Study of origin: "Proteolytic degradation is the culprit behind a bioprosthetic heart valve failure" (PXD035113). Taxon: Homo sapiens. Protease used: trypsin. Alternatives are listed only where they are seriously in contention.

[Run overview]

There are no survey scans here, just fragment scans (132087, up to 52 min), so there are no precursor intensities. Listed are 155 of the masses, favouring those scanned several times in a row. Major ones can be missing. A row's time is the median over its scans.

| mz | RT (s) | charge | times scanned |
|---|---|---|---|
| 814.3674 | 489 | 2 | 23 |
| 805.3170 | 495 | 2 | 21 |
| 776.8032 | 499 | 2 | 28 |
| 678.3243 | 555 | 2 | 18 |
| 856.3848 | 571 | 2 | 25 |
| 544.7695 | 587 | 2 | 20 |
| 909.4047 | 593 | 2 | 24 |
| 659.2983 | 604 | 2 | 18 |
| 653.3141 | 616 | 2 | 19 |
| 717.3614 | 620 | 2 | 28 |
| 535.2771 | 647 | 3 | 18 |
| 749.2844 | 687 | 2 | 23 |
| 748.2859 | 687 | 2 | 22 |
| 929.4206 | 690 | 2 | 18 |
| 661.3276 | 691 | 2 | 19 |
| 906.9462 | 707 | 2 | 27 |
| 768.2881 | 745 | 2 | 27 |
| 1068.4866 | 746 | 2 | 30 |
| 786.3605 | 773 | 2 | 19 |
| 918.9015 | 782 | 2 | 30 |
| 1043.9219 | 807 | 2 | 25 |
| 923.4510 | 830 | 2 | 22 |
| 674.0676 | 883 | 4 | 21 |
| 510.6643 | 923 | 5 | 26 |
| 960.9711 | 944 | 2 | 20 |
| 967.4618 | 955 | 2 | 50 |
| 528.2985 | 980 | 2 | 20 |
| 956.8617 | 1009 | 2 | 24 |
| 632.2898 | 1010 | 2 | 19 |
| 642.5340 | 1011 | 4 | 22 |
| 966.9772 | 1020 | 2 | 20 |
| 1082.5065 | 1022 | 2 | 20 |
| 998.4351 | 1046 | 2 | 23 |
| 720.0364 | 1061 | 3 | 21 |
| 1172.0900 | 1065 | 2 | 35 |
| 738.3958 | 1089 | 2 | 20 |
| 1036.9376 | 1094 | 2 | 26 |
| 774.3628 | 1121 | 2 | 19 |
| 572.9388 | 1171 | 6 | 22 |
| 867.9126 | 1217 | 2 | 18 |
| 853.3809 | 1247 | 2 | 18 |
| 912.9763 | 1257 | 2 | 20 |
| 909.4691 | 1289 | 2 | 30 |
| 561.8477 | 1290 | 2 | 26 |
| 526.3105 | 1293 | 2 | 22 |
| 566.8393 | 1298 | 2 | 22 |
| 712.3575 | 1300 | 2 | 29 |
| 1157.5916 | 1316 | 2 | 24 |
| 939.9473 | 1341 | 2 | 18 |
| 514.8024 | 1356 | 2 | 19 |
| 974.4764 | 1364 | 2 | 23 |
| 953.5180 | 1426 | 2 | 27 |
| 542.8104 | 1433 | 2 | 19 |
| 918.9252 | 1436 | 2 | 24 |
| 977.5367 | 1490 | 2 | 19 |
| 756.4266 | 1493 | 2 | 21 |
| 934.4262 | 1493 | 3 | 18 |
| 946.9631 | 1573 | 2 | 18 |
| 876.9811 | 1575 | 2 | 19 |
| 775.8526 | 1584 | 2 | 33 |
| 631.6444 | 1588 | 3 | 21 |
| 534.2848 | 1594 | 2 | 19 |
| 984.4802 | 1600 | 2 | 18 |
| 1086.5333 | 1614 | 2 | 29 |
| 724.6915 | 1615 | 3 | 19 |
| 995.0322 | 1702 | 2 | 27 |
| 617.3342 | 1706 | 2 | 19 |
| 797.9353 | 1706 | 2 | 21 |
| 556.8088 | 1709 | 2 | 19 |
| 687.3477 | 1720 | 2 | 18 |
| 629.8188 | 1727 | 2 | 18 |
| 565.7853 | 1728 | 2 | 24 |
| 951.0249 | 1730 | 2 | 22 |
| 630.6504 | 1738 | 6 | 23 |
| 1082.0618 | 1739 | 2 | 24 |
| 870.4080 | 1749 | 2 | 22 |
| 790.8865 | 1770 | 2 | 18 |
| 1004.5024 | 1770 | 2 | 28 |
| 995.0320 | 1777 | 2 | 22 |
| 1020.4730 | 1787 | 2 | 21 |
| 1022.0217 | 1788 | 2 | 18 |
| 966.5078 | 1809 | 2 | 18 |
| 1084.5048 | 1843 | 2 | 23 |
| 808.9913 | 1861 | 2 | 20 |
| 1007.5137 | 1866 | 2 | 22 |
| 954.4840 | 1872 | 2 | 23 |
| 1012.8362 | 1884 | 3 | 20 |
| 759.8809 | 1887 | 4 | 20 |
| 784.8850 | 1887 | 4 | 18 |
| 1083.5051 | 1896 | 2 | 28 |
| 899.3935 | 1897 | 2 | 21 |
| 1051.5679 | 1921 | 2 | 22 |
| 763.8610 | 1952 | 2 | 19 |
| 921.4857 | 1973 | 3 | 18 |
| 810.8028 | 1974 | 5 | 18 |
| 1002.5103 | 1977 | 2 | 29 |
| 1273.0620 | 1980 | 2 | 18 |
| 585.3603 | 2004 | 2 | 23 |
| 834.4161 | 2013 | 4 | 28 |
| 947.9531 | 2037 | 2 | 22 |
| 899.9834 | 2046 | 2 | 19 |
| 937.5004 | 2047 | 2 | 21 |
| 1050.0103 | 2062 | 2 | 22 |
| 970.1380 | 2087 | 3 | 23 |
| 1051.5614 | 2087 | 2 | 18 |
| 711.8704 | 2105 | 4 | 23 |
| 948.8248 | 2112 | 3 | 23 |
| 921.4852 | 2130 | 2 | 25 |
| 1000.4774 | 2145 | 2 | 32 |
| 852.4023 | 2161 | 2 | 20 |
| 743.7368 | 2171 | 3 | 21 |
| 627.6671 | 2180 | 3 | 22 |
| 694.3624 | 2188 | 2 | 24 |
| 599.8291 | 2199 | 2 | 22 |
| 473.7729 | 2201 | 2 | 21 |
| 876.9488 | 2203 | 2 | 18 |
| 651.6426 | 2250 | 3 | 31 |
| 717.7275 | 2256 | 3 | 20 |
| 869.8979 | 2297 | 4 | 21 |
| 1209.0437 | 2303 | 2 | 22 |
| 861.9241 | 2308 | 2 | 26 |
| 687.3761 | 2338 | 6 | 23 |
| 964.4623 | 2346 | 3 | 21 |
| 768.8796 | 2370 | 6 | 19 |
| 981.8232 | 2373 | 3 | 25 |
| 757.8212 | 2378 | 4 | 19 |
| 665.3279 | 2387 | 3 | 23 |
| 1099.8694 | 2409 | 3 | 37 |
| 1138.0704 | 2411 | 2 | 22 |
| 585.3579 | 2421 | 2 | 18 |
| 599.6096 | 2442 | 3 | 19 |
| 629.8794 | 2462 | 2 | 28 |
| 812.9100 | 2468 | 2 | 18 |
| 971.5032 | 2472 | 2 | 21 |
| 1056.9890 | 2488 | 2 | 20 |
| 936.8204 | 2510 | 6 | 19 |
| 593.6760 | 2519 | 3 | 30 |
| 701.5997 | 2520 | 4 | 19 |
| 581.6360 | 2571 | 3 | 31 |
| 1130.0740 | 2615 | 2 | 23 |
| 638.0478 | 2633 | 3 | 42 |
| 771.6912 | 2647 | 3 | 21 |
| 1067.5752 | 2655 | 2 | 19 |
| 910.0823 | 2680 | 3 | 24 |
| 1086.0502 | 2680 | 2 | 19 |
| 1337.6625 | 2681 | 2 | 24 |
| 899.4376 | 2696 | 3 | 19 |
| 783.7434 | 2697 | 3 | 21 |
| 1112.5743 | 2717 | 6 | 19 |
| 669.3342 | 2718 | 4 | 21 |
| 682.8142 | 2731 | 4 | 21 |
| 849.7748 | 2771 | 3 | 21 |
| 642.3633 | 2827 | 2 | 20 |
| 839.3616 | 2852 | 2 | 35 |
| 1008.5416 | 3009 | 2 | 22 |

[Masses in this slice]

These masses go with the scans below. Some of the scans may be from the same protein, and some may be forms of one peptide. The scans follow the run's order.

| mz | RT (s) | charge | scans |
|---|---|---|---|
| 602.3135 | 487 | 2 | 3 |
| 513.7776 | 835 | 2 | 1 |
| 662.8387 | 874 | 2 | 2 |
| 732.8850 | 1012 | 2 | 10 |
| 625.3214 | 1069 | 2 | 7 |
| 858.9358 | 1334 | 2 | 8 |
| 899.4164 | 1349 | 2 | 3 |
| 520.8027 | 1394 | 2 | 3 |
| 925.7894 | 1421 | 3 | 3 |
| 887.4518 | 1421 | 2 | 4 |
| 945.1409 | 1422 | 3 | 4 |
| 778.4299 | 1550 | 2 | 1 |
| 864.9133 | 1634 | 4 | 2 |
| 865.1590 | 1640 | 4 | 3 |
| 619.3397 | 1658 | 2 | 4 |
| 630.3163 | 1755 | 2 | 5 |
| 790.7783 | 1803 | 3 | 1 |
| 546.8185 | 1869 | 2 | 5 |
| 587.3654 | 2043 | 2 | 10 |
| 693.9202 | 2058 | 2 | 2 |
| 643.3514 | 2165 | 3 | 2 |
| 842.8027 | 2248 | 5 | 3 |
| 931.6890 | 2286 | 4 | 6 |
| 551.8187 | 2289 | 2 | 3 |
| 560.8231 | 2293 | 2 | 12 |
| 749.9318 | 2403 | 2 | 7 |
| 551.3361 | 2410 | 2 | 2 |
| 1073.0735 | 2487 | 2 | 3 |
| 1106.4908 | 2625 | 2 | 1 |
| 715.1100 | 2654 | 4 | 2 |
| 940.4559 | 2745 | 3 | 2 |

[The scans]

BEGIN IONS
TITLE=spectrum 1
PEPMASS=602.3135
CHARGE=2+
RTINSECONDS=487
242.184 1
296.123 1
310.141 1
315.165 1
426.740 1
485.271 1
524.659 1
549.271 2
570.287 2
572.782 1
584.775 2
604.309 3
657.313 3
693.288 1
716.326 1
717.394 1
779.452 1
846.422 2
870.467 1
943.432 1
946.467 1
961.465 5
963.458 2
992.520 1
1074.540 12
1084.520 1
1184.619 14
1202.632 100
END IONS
Peak assignments: nothing assigned
Best hit: no peptide assigned

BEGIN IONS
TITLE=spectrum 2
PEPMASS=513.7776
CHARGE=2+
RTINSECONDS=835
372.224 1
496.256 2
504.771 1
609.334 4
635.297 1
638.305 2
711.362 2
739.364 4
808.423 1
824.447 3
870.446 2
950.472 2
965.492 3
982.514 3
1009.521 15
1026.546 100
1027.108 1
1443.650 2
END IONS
Peak assignments: y5 (609.33), y7 (870.45), b5 (638.31), b6 (739.36), y3-NH3 (372.22), a6 (711.36), precursor-H2O++ (504.77), precursor (1026.55)
Best hit: RNFGYTLR
Chance of being right: 90%
Competing matches: none
Source protein: Heparin cofactor 2 (SERPIND1, P05546)

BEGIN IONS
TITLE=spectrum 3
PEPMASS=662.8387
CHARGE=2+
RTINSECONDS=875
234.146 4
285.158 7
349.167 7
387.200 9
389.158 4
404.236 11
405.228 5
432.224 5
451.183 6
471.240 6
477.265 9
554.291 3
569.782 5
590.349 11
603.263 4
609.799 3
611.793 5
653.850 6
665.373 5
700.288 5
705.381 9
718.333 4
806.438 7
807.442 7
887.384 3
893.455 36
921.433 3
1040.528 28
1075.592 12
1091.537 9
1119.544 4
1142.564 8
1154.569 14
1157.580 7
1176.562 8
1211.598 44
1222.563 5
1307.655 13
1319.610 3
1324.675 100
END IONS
Peak assignments: y2 (234.15), y3 (349.17), y4 (477.27), y5 (590.35), y6 (705.38), y7 (806.44), y8 (893.46), y9 (1040.53), y10 (1154.57), y11 (1211.60), b3 (285.16), b4 (432.22), b10 (1091.54), precursor (1324.68), int. FSTD (451.18)
Best hit: IGNFSTDIKDSK
Chance of being right: 99%
Competing matches: none
Source protein: Plastin-2 (LCP1, P13796)

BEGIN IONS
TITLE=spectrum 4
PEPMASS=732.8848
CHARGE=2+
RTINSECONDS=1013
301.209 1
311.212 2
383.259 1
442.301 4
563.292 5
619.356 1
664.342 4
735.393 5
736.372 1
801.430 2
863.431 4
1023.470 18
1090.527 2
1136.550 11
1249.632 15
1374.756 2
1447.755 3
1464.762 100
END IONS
Peak assignments: y5 (563.29), y6 (664.34), y8 (863.43), y9 (1023.47), y10 (1136.55), y11 (1249.63), b4 (442.30), b7 (801.43), b3-H2O (311.21), precursor (1464.76)
Best hit: SKLIC(cam)QATGFSPR
Chance of being right: 99%
Competing matches: none
Source protein: Immunoglobulin heavy constant mu (IGHM, P01871) (or a close relative)

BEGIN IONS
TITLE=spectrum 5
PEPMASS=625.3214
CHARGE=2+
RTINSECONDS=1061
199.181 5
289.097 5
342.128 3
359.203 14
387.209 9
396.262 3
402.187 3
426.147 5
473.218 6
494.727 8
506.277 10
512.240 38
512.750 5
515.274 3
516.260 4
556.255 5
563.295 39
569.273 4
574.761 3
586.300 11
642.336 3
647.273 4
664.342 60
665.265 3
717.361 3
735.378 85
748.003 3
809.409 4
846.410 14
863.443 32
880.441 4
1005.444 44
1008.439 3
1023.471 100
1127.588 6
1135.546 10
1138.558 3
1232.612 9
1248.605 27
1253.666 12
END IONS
Relative to scan 4, the neutral mass is about 215.13 Da lighter. The peaks in common include that scan's y5, y6, y8 and y9. Shifted by that mass: that scan's b7 to 586.30 (b5 here).
Peak assignments: y3 (359.20), y4 (506.28), y5 (563.30), y6 (664.34), y7 (735.38), y8 (863.44), y9 (1023.47), y9++ (512.24), b3 (387.21), b4 (515.27), b5 (586.30), y7-H2O (717.36), y8-NH3 (846.41), y9-H2O (1005.44), b5-NH3 (569.27), a2 (199.18), int. C(cam)Q (289.10), int. IC(cam)QA (473.22)
Best hit: LIC(cam)QATGFSPR
Chance of being right: 99%
Competing matches: none
Source protein: Immunoglobulin heavy constant mu (IGHM, P01871) (or a close relative)

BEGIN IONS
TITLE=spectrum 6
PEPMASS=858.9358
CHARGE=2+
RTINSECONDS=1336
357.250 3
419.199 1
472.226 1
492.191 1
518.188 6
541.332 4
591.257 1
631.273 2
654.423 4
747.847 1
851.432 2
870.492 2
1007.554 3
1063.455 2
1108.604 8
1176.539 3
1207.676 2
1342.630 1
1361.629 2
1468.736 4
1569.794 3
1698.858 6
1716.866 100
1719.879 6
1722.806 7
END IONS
Peak assignments: y3 (357.25), y5 (541.33), y6 (654.42), y8 (870.49), y9 (1007.55), y10 (1108.60), y11 (1207.68), y13 (1468.74), y14 (1569.79), b9 (1063.46), b10 (1176.54), b4-H2O (492.19), b5-H2O (591.26), b12-H2O (1342.63), precursor (1716.87)
Best hit: FTC(cam)TVTHTDLPSPLK
Chance of being right: 99%
Competing matches: none
Source protein: Immunoglobulin heavy constant mu (IGHM, P01871) (or a close relative)

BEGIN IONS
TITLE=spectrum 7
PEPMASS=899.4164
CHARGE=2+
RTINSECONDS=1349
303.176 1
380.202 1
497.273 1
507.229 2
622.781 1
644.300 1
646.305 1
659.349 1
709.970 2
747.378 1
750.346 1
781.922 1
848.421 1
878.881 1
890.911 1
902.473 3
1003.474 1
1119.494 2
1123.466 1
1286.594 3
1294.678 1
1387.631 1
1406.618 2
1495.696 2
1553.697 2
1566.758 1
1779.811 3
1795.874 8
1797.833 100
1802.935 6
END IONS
Peak assignments: y2 (303.18), y12++ (646.31), y13 (1406.62), y14 (1553.70), b4 (507.23), b6 (750.35)
Best hit: MLFDKN(deam)GNMAGISDQR
Chance of being right: 85%
Competing matches: none
Source protein: Heparin cofactor 2 (SERPIND1, P05546)

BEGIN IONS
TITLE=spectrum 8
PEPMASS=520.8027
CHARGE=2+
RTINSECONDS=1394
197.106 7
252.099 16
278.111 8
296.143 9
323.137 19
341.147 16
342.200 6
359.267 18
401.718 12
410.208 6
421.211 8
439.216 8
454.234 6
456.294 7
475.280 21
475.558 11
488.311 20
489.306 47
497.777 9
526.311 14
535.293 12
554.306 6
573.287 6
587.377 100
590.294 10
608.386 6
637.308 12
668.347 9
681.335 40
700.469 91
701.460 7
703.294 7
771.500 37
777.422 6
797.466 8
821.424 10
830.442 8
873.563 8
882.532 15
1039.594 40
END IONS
Peak assignments: nothing assigned
Best hit: no reliable match

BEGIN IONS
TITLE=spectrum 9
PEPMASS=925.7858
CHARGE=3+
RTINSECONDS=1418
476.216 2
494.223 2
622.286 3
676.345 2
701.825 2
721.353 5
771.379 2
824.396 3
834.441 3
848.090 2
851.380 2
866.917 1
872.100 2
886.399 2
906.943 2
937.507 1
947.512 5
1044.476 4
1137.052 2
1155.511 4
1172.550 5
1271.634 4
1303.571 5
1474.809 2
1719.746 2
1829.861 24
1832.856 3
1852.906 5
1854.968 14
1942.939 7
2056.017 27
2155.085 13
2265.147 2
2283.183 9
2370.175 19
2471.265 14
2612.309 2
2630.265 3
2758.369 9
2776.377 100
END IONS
Peak assignments: y6 (771.38), y7 (886.40), y9 (1044.48), y10 (1155.51), y24 (2612.31), b5 (494.22), b6 (622.29), b7 (721.35), b8 (834.44), b9 (947.51), b22 (2370.18), b5-H2O (476.22)
Best hit: YAATSQVLLPSKDVM(ox)Q(-nh3)GTDEHVVC(cam)K
Chance of being right: 25%
Competing matches: YAATSQVLLP(ox)SKDVMQ(-nh3)GTDEHVVC(cam)K, 5%
The peaks do not settle the modification site.
Source protein: Immunoglobulin heavy constant mu (IGHM, P01871), if the peptide is right

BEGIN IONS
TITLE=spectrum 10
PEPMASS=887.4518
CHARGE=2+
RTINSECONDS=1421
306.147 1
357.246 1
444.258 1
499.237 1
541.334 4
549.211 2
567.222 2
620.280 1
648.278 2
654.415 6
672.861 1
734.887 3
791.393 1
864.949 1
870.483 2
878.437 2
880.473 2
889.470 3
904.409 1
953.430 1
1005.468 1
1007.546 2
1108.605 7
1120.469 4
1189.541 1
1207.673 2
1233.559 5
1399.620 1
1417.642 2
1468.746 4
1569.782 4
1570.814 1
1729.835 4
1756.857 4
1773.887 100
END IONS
Relative to scan 6, the neutral mass is about 57.03 Da heavier. Shared peaks include that scan's y5, y6, y8, y9, y10, y11, y13 and y14. Shifted by that mass: scan 6's b9 to 1120.47, b10 to 1233.56.
Peak assignments: y3 (357.25), y5 (541.33), y6 (654.42), y8 (870.48), y9 (1007.55), y10 (1108.61), y11 (1207.67), y13 (1468.75), y13++ (734.89), y14 (1569.78), b2 (306.15), b4 (567.22), b7 (904.41), b9 (1120.47), b10 (1233.56), b12 (1417.64), b4-H2O (549.21), b5-H2O (648.28), b12-H2O (1399.62), precursor-H2O++ (878.44), precursor (1773.89)
Best hit: (cam)-FTC(cam)TVTHTDLPSPLK
Chance of being right: 85%
Competing matches: none
Source protein: Immunoglobulin heavy constant mu (IGHM, P01871) (or a close relative)

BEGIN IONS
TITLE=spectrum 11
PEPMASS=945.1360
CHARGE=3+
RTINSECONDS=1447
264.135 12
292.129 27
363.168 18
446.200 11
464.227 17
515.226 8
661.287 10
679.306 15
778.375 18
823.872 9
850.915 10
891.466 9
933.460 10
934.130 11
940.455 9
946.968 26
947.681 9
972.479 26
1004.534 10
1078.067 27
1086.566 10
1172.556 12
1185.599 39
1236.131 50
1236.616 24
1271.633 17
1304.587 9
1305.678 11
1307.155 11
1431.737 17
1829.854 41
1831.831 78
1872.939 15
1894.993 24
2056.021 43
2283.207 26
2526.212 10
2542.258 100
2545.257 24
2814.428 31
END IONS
Peak assignments: y10 (1172.56), y16 (1829.85), y18 (2056.02), y19++ (1078.07), y21++ (1185.60), y22++ (1236.13), y23 (2542.26), y23++ (1271.63), y24++ (1307.16), b2 (292.13), b3 (363.17), b6 (679.31), b7 (778.38), b8 (891.47), b9 (1004.53), b13 (1431.74), b4-H2O (446.20), b6-H2O (661.29), a2 (264.14)
Best hit: (cam)-YAATSQVLLPSKDVMQGTDEHVVC(cam)K
Chance of being right: 35%
Competing matches: none
Source protein: Immunoglobulin heavy constant mu (IGHM, P01871), if the peptide is right

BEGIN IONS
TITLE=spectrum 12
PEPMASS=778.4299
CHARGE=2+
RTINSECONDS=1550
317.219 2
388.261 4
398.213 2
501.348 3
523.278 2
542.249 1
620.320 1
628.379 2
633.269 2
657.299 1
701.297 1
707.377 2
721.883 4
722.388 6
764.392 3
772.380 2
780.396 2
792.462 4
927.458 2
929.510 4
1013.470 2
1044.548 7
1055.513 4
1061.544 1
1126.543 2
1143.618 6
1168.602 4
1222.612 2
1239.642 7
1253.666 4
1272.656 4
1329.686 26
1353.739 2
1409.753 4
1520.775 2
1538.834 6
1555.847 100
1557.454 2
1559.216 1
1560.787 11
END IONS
Peak assignments: y3 (317.22), y4 (388.26), y5 (501.35), y7 (792.46), y8 (929.51), y9 (1044.55), y10 (1143.62), y11 (1272.66), y12 (1329.69), y13++ (721.88), b7 (764.39), b8 (927.46), b9 (1055.51), b10 (1168.60), b11 (1239.64), b11++ (620.32), b13 (1409.75), b11-NH3 (1222.61), precursor (1555.85), y13++ M+1 (722.39)
Best hit: LLGEVDHYQLALGK
Chance of being right: 99%
Competing matches: none
Source protein: Ficolin-3 (FCN3, O75636)

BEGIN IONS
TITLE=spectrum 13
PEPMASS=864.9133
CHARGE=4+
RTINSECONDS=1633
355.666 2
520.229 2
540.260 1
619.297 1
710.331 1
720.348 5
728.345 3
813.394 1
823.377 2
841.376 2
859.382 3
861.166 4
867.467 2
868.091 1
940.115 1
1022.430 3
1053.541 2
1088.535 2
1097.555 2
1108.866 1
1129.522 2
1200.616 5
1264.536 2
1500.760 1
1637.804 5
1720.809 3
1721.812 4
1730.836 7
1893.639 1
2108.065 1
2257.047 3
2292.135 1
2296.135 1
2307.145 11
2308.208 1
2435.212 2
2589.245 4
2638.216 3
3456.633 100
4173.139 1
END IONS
Peak assignments: y4 (520.23), y5 (619.30), y6 (720.35), y11 (1200.62), y13 (1500.76), y14 (1637.80), y18++ (1053.54), y20 (2307.15), y21 (2435.21), b5 (540.26), b7 (728.35), b8 (859.38), b9 (1022.43), b11 (1264.54), b19 (2257.05), b21+++ (823.38), b23 (2638.22), y19-NH3++ (1088.54), b7-H2O (710.33), b7-H2O++ (355.67), b8-H2O (841.38), precursor (3456.63)
Best hit: HGMTLTSMYQNSNIQIHHYPNGIVTVNC(cam)AR
Chance of being right: 99%
Competing matches: none
Source protein: Transforming growth factor-beta-induced protein ig-h3 (TGFBI, Q15582)

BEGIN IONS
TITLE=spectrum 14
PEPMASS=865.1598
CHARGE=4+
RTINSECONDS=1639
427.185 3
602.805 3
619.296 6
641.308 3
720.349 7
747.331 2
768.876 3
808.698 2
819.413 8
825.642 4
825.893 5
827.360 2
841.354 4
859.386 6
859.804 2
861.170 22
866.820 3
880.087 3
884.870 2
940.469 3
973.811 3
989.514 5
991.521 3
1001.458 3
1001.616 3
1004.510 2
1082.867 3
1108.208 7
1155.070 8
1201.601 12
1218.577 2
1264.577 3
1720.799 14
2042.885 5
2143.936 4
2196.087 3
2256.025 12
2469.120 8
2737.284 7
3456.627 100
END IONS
Against scan 13, this peptide measures about 0.99 Da heavier. The peaks in common include scan 13's b8, y5 and y6. Shifted by that mass: that scan's y11 to 1201.60.
Peak assignments: y5 (619.30), y6 (720.35), y7 (819.41), y9 (989.51), y11 (1201.60), y16++ (940.47), y21++ (1218.58), b6 (641.31), b8 (859.39), b21 (2469.12), b8-H2O (841.35)
Best hit: HGMTLTSMYQNSNIQIHHYPN(deam)GIVTVNC(cam)AR
Chance of being right: 90%
Competing matches: none
Source protein: Transforming growth factor-beta-induced protein ig-h3 (TGFBI, Q15582)

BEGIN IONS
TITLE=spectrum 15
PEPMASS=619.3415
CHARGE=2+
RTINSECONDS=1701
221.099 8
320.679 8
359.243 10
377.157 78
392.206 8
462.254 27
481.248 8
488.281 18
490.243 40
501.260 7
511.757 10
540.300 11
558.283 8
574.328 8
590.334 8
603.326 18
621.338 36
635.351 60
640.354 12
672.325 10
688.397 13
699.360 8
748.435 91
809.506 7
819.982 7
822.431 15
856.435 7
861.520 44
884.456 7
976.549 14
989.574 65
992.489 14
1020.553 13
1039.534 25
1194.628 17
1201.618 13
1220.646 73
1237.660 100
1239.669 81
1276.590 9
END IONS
Peak assignments: y3 (359.24), y4 (488.28), y5 (635.35), y6 (748.44), y7 (861.52), y8 (989.57), b3 (377.16), b4 (490.24), b5 (603.33)
Best hit: (pyro)-QHQIIFEAIR
Chance of being right: 90%
Competing matches: none
Source protein: MAM domain-containing protein 2 (MAMDC2, Q7Z304)

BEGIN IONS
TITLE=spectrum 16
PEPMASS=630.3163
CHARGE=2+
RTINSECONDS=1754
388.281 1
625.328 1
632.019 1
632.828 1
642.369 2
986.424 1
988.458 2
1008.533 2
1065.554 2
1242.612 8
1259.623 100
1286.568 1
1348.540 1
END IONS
Peak assignments: b9 (988.46), precursor (1259.62)
Best hit: PPRDGFFGNPR
Chance of being right: 50%
Competing matches: none
Source protein: Immunoglobulin heavy constant mu (IGHM, P01871) (or a close relative), if the peptide is right

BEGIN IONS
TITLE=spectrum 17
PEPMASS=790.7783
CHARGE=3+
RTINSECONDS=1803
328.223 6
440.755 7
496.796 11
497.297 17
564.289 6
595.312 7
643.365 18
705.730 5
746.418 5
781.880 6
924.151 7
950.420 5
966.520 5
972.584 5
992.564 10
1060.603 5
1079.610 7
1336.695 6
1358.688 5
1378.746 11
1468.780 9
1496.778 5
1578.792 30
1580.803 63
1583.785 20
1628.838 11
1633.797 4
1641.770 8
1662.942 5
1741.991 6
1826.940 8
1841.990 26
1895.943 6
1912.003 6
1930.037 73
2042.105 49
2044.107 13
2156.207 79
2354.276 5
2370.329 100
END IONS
Peak assignments: y5 (643.37), y8 (992.56), y8++ (496.80), y13 (1628.84), y16 (1930.04), y18 (2156.21), b3 (328.22), b12 (1378.75), b13++ (746.42), y16-H2O (1912.00)
Best hit: TLLISTLHRPMDLHVFHALR
Chance of being right: 90%
Competing matches: none
Source protein: Prolow-density lipoprotein receptor-related protein 1 (LRP1, Q07954)

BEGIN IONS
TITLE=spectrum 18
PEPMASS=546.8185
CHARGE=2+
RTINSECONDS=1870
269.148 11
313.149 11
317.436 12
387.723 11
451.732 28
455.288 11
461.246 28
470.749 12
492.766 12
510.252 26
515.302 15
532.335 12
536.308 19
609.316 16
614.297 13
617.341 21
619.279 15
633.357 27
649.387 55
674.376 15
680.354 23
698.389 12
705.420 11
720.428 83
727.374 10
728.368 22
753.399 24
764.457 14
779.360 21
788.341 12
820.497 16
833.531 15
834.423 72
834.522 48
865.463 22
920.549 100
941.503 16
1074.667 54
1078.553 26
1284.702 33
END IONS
Peak assignments: y4 (536.31), y5 (649.39), y6 (720.43), y8 (920.55)
Best hit: TASIALFEIK
Chance of being right: 85%
Competing matches: none
Source protein: MAM domain-containing protein 2 (MAMDC2, Q7Z304)

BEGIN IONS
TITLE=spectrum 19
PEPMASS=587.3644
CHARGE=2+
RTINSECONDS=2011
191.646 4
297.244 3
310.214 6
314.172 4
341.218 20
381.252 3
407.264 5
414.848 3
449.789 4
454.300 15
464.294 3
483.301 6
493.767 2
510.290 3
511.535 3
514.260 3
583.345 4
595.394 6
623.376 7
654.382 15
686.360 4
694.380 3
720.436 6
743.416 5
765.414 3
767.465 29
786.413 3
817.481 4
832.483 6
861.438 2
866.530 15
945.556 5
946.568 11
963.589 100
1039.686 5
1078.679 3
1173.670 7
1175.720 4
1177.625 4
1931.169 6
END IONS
Peak assignments: y3 (341.22), y4 (454.30), y5 (583.35), y6 (654.38), y7 (767.47), y8 (866.53), y9 (963.59), b4 (407.26), b7 (720.44), y9-NH3 (946.57), int. LPV (310.21), int. IAE (314.17), int. PVIA (381.25), int. PVIAE (510.29), int. PVIAEL (623.38)
Best hit: PLPVIAELPPK
Chance of being right: 99%
Competing matches: none
Source protein: Immunoglobulin heavy constant mu (IGHM, P01871) (or a close relative)

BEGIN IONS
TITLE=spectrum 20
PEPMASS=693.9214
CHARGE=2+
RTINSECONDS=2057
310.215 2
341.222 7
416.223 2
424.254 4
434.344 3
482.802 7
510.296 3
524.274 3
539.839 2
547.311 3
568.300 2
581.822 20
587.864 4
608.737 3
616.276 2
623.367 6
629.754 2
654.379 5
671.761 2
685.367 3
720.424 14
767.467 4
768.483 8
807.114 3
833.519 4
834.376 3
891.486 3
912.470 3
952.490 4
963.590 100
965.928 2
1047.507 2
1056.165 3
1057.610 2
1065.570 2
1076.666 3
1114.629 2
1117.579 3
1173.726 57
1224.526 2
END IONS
Relative to scan 19, this peptide measures about 213.11 Da heavier. Shared peaks include that scan's y3, y6, y7 and y9.
Peak assignments: y3 (341.22), y6 (654.38), y7 (767.47), y9 (963.59), y10 (1076.67), y11 (1173.73), b4 (424.25), int. VPL (310.22), int. PVIAE (510.30)
Best hit: NVPLPVIAELPPK
Chance of being right: 99%
Competing matches: none
Source protein: Immunoglobulin heavy constant mu (IGHM, P01871) (or a close relative)

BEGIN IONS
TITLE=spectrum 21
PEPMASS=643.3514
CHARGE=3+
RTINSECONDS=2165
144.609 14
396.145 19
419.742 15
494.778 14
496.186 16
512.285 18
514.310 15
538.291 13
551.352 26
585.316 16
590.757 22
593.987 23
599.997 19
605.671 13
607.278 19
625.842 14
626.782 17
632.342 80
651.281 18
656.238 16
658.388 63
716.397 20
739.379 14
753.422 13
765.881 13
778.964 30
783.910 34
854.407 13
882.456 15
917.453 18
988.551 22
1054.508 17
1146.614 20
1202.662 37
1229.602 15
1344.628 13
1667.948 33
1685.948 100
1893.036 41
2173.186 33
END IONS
Peak assignments: y9 (988.55), y9++ (494.78), y11 (1202.66), y12++ (658.39), y14++ (778.96), y15 (1685.95), y15-H2O (1667.95)
Best hit: NQEQLLTLASILREDGK
Chance of being right: 90%
Competing matches: none
Source protein: Heme-binding protein 2 (HEBP2, Q9Y5Z4)

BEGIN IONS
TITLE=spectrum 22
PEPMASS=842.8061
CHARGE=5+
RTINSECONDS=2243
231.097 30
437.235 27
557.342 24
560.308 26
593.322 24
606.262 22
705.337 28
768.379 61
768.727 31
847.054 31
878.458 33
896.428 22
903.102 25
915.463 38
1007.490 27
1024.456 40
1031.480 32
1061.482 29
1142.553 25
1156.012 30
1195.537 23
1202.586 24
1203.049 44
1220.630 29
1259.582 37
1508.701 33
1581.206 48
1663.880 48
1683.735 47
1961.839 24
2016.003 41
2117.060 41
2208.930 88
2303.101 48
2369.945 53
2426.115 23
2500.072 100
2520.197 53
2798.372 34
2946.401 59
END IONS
Peak assignments: y10++ (593.32), y17 (2016.00), y18 (2117.06), y20 (2303.10), y20+++ (768.38), y21++ (1202.59), y22++ (1259.58), b5 (606.26), y27-NH3++ (1581.21), b8-H2O (915.46)
Best hit: YFAHSILTVSEEEWNTGETYTC(cam)VVAHEALPN(deam)RVTER
Chance of being right: 45%
Competing matches: none
Source protein: Immunoglobulin heavy constant mu (IGHM, P01871), if the peptide is right

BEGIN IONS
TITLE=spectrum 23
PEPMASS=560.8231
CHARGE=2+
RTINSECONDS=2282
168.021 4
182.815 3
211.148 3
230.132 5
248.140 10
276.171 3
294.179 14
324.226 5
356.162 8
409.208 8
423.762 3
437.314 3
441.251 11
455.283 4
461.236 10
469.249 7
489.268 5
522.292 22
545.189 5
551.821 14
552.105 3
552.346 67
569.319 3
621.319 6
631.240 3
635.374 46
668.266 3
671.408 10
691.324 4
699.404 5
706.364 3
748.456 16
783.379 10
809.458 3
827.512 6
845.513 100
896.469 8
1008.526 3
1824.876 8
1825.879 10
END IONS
Peak assignments: y2 (294.18), y3 (409.21), y4 (522.29), y5 (635.37), y6 (748.46), y7 (845.51), y2-H2O (276.17), b3-NH3 (356.16), b4-NH3 (469.25), b7-H2O (809.46), a2 (248.14), precursor-H2O++ (551.82), int. PIL (324.23), int. PILL (437.31), int. ILLD (455.28), int. LLDF (489.27), int. PILLDF (699.40)
Best hit: QFPILLDFK
Chance of being right: 99%
Competing matches: none
Source protein: Heparin cofactor 2 (SERPIND1, P05546)

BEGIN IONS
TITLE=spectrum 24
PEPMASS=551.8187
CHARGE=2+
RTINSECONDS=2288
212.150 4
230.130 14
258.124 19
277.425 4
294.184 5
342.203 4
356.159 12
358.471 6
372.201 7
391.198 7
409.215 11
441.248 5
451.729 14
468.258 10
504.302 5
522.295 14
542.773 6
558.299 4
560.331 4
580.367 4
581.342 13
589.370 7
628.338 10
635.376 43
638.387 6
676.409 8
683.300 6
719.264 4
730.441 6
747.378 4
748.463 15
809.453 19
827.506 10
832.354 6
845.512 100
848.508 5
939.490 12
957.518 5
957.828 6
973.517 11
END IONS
Peak assignments: nothing assigned
Best hit: none found

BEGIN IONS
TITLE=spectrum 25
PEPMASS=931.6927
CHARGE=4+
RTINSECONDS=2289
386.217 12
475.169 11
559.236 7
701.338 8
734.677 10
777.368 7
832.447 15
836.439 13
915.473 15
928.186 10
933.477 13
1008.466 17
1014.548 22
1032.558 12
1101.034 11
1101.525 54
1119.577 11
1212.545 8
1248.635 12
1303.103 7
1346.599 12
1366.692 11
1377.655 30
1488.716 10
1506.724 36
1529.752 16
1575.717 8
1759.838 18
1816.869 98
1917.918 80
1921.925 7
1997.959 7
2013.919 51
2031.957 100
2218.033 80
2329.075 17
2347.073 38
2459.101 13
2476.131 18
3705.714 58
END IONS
Peak assignments: y3 (386.22), y7 (836.44), y12 (1366.69), y13 (1529.75), y15 (1759.84), y16 (1816.87), y17 (1917.92), y18 (2031.96), y19 (2218.03), y20 (2347.07), y21 (2476.13), y22++ (1303.10), y23++ (1346.60), b7 (832.45), b8 (933.48), b9 (1032.56), b10 (1119.58), b11 (1248.64), b12 (1377.66), b13 (1506.72), b21 (2459.10), y18-H2O (2013.92), y20-H2O (2329.08), b6-H2O (701.34), b8-H2O (915.47), b9-H2O (1014.55), b13-H2O (1488.72), int. SEEE (475.17)
Best hit: YFAHSILTVSEEEWNTGETYTC(cam)VVAHEALPNR
Chance of being right: 99%
Competing matches: none
Source protein: Immunoglobulin heavy constant mu (IGHM, P01871)

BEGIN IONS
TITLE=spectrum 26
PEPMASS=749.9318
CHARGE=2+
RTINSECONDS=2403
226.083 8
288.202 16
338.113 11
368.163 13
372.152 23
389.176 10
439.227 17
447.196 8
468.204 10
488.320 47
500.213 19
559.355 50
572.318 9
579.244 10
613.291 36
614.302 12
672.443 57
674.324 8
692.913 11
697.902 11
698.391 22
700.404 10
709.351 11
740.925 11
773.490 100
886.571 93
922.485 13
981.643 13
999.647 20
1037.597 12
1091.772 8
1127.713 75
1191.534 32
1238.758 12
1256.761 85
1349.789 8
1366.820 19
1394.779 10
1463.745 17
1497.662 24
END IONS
Relative to scan 21, the neutral mass is about 429.18 Da lighter. Shifted by that mass: scan 21's y9 to 559.36 (y5 here), y11 to 773.49 (y7 here), y15 to 1256.76 (y11 here).
Peak assignments: y2 (288.20), y4 (488.32), y5 (559.36), y6 (672.44), y7 (773.49), y8 (886.57), y9 (999.65), y10 (1127.71), y11 (1256.76), y12++ (692.91), b3 (372.15), b4 (500.21), b5 (613.29), y9-H2O (981.64), y11-H2O (1238.76), y12-H2O (1366.82), b2-NH3 (226.08), b6-NH3 (709.35), b8-H2O (922.49), precursor-H2O++ (740.93)
Best hit: NQEQLLTLASILR
Chance of being right: 99%
Competing matches: none
Source protein: Heme-binding protein 2 (HEBP2, Q9Y5Z4)

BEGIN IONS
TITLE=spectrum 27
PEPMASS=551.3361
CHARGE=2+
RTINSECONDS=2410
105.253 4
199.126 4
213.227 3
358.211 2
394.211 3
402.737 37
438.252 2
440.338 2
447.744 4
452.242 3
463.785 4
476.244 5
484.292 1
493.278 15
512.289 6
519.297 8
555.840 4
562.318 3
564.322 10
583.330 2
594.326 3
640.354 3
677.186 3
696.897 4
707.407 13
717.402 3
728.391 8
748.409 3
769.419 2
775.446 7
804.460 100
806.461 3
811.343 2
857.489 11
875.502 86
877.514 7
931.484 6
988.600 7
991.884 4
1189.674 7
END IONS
Peak assignments: y5 (594.33), y6 (707.41), y7 (804.46), y7++ (402.74), y8 (875.50), y8++ (438.25), y9 (988.60), y8-H2O (857.49)
Best hit: LLAPLNSVFK
Chance of being right: 99%
Competing matches: none
Source protein: Transforming growth factor-beta-induced protein ig-h3 (TGFBI, Q15582)

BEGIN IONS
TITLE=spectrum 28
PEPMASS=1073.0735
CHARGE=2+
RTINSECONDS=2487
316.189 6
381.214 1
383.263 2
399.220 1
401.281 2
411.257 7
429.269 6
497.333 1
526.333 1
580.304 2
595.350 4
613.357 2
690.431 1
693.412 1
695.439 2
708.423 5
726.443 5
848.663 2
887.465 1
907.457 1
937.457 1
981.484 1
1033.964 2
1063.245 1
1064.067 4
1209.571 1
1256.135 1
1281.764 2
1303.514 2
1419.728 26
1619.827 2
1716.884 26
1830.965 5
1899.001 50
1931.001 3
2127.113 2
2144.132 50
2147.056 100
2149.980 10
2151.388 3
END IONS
Peak assignments: y4 (580.30), y7 (937.46), y10 (1209.57), y12 (1419.73), y14 (1619.83), y15 (1716.88), y17 (1931.00), b3 (316.19), b4 (429.27), b5 (526.33), b6 (613.36), b7 (726.44), b4-H2O (411.26), b6-H2O (595.35), b7-H2O (708.42), precursor-H2O++ (1064.07)
Best hit: TLTLPSLPLNSADEIYELR
Chance of being right: 99%
Competing matches: none
Source protein: CD109 antigen (CD109, Q6YHK3)

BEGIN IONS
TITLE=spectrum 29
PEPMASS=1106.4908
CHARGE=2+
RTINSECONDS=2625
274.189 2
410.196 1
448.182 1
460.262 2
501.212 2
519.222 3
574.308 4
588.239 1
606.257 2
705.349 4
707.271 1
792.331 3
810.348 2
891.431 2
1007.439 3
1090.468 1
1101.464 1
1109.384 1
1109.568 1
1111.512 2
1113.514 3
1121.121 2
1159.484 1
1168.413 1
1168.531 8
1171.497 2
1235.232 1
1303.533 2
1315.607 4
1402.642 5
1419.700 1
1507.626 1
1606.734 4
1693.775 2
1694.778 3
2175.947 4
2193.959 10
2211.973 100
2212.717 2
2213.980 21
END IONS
Peak assignments: y2 (274.19), y3 (460.26), b4 (448.18), b5 (519.22), b6 (606.26), b8 (810.35), b5-H2O (501.21), b6-H2O (588.24), b8-H2O (792.33)
Best hit: LSC(cam)SASGFTFSSYAM(ox)HWVR isolated at M+2
Chance of being right: 80%
Competing matches: LSC(cam)SASGFTFSSYAMH(ox)WVR isolated at M+2, 5%
The peaks do not settle the modification site.
Source protein: Immunoglobulin heavy variable 3-64D (IGHV3-64D, A0A0J9YX35)

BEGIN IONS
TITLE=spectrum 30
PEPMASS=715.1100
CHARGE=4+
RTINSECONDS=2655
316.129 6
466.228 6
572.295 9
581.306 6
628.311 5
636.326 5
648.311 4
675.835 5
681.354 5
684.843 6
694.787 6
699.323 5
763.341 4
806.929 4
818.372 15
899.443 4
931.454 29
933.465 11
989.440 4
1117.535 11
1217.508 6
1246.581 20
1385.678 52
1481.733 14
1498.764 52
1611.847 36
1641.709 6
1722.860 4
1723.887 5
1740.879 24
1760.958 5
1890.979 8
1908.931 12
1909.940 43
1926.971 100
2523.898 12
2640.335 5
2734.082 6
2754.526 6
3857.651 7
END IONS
Peak assignments: nothing assigned
Best hit: unidentified

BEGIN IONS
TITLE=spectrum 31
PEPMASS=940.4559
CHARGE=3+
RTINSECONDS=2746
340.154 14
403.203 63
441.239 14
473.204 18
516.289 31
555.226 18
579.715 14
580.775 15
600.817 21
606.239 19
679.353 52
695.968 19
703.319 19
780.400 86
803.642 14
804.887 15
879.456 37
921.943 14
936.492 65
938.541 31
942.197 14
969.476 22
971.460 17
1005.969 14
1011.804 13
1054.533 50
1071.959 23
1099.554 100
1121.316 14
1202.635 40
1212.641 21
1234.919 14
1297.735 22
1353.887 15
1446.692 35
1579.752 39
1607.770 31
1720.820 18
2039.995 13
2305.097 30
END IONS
Peak assignments: y3 (403.20), y4 (516.29), y5 (679.35), y6 (780.40), y8 (936.49), y9 (1099.55), y10 (1212.64), b15 (1720.82), b18 (2040.00)
Best hit: GLSHPFSIDVFEDYIYGVTYINNR
Chance of being right: 90%
Competing matches: none
Source protein: Prolow-density lipoprotein receptor-related protein 1 (LRP1, Q07954)

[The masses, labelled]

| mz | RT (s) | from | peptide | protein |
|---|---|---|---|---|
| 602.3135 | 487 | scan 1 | unlabelled | - |
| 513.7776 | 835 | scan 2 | RNFGYTLR | SERPIND1 |
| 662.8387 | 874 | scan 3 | IGNFSTDIKDSK | LCP1 |
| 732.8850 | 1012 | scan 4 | SKLIC(cam)QATGFSPR | IGHM (or a close relative) |
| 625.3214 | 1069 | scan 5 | LIC(cam)QATGFSPR | IGHM (or a close relative) |
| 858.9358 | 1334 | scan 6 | FTC(cam)TVTHTDLPSPLK | IGHM (or a close relative) |
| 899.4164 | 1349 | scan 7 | MLFDKN(deam)GNMAGISDQR | SERPIND1 |
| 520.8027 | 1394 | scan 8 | unlabelled | - |
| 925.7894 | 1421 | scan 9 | YAATSQVLLPSKDVM(ox)Q(-nh3)GTDEHVVC(cam)K (only a guess) | IGHM, if the peptide is right |
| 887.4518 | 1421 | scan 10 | (cam)-FTC(cam)TVTHTDLPSPLK | IGHM (or a close relative) |
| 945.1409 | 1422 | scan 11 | (cam)-YAATSQVLLPSKDVMQGTDEHVVC(cam)K (only a guess) | IGHM, if the peptide is right |
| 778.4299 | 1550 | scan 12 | LLGEVDHYQLALGK | FCN3 |
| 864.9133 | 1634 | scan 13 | HGMTLTSMYQNSNIQIHHYPNGIVTVNC(cam)AR | TGFBI |
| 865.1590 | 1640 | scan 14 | HGMTLTSMYQNSNIQIHHYPN(deam)GIVTVNC(cam)AR | TGFBI |
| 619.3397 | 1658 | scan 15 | (pyro)-QHQIIFEAIR | MAMDC2 |
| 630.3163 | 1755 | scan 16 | PPRDGFFGNPR (uncertain) | IGHM (or a close relative), if the peptide is right |
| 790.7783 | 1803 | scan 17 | TLLISTLHRPMDLHVFHALR | LRP1 |
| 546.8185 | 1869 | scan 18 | TASIALFEIK | MAMDC2 |
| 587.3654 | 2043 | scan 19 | PLPVIAELPPK | IGHM (or a close relative) |
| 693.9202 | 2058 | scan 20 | NVPLPVIAELPPK | IGHM (or a close relative) |
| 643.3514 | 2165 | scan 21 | NQEQLLTLASILREDGK | HEBP2 |
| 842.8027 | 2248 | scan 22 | YFAHSILTVSEEEWNTGETYTC(cam)VVAHEALPN(deam)RVTER (only a guess) | IGHM, if the peptide is right |
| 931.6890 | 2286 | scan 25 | YFAHSILTVSEEEWNTGETYTC(cam)VVAHEALPNR | IGHM |
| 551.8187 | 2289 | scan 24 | unlabelled | - |
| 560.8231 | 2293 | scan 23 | QFPILLDFK | SERPIND1 |
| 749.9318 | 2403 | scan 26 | NQEQLLTLASILR | HEBP2 |
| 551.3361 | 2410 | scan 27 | LLAPLNSVFK | TGFBI |
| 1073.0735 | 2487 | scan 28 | TLTLPSLPLNSADEIYELR | CD109 |
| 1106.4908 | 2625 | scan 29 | LSC(cam)SASGFTFSSYAM(ox)HWVR isolated at M+2 (site uncertain) | IGHV3-64D |
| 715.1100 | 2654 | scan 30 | unlabelled | - |
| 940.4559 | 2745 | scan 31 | GLSHPFSIDVFEDYIYGVTYINNR | LRP1 |

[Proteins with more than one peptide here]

- Scans 2, 7 and 23: 3 peptides of Heparin cofactor 2 (SERPIND1, P05546). These scans cover residues 212-219, 229-237 and 416-431 of its 499 residues.
- Scans 4, 5, 6, 10, 19, 20 and 25: 6 peptides of Immunoglobulin heavy constant mu (IGHM, P01871). These scans cover residues 100-112, 130-142, 301-315 and 392-423 of its 474 residues. 5 of the peptides could also come from a close relative. Scans 9, 11, 16 and 22 may belong here too.
- Scans 13, 14 and 27: 2 peptides of Transforming growth factor-beta-induced protein ig-h3 (TGFBI, Q15582). These scans cover residues 187-216 and 412-421 of its 683 residues.
- Scans 15 and 18: 2 peptides of MAM domain-containing protein 2 (MAMDC2, Q7Z304). These scans cover residues 152-161 and 635-644 of its 686 residues.
- Scans 17 and 31: 2 peptides of Prolow-density lipoprotein receptor-related protein 1 (LRP1, Q07954). These scans cover residues 3266-3285 and 4088-4111 of its 4544 residues.
- Scans 21 and 26: 2 peptides of Heme-binding protein 2 (HEBP2, Q9Y5Z4). These scans cover residues 151-167 of its 205 residues.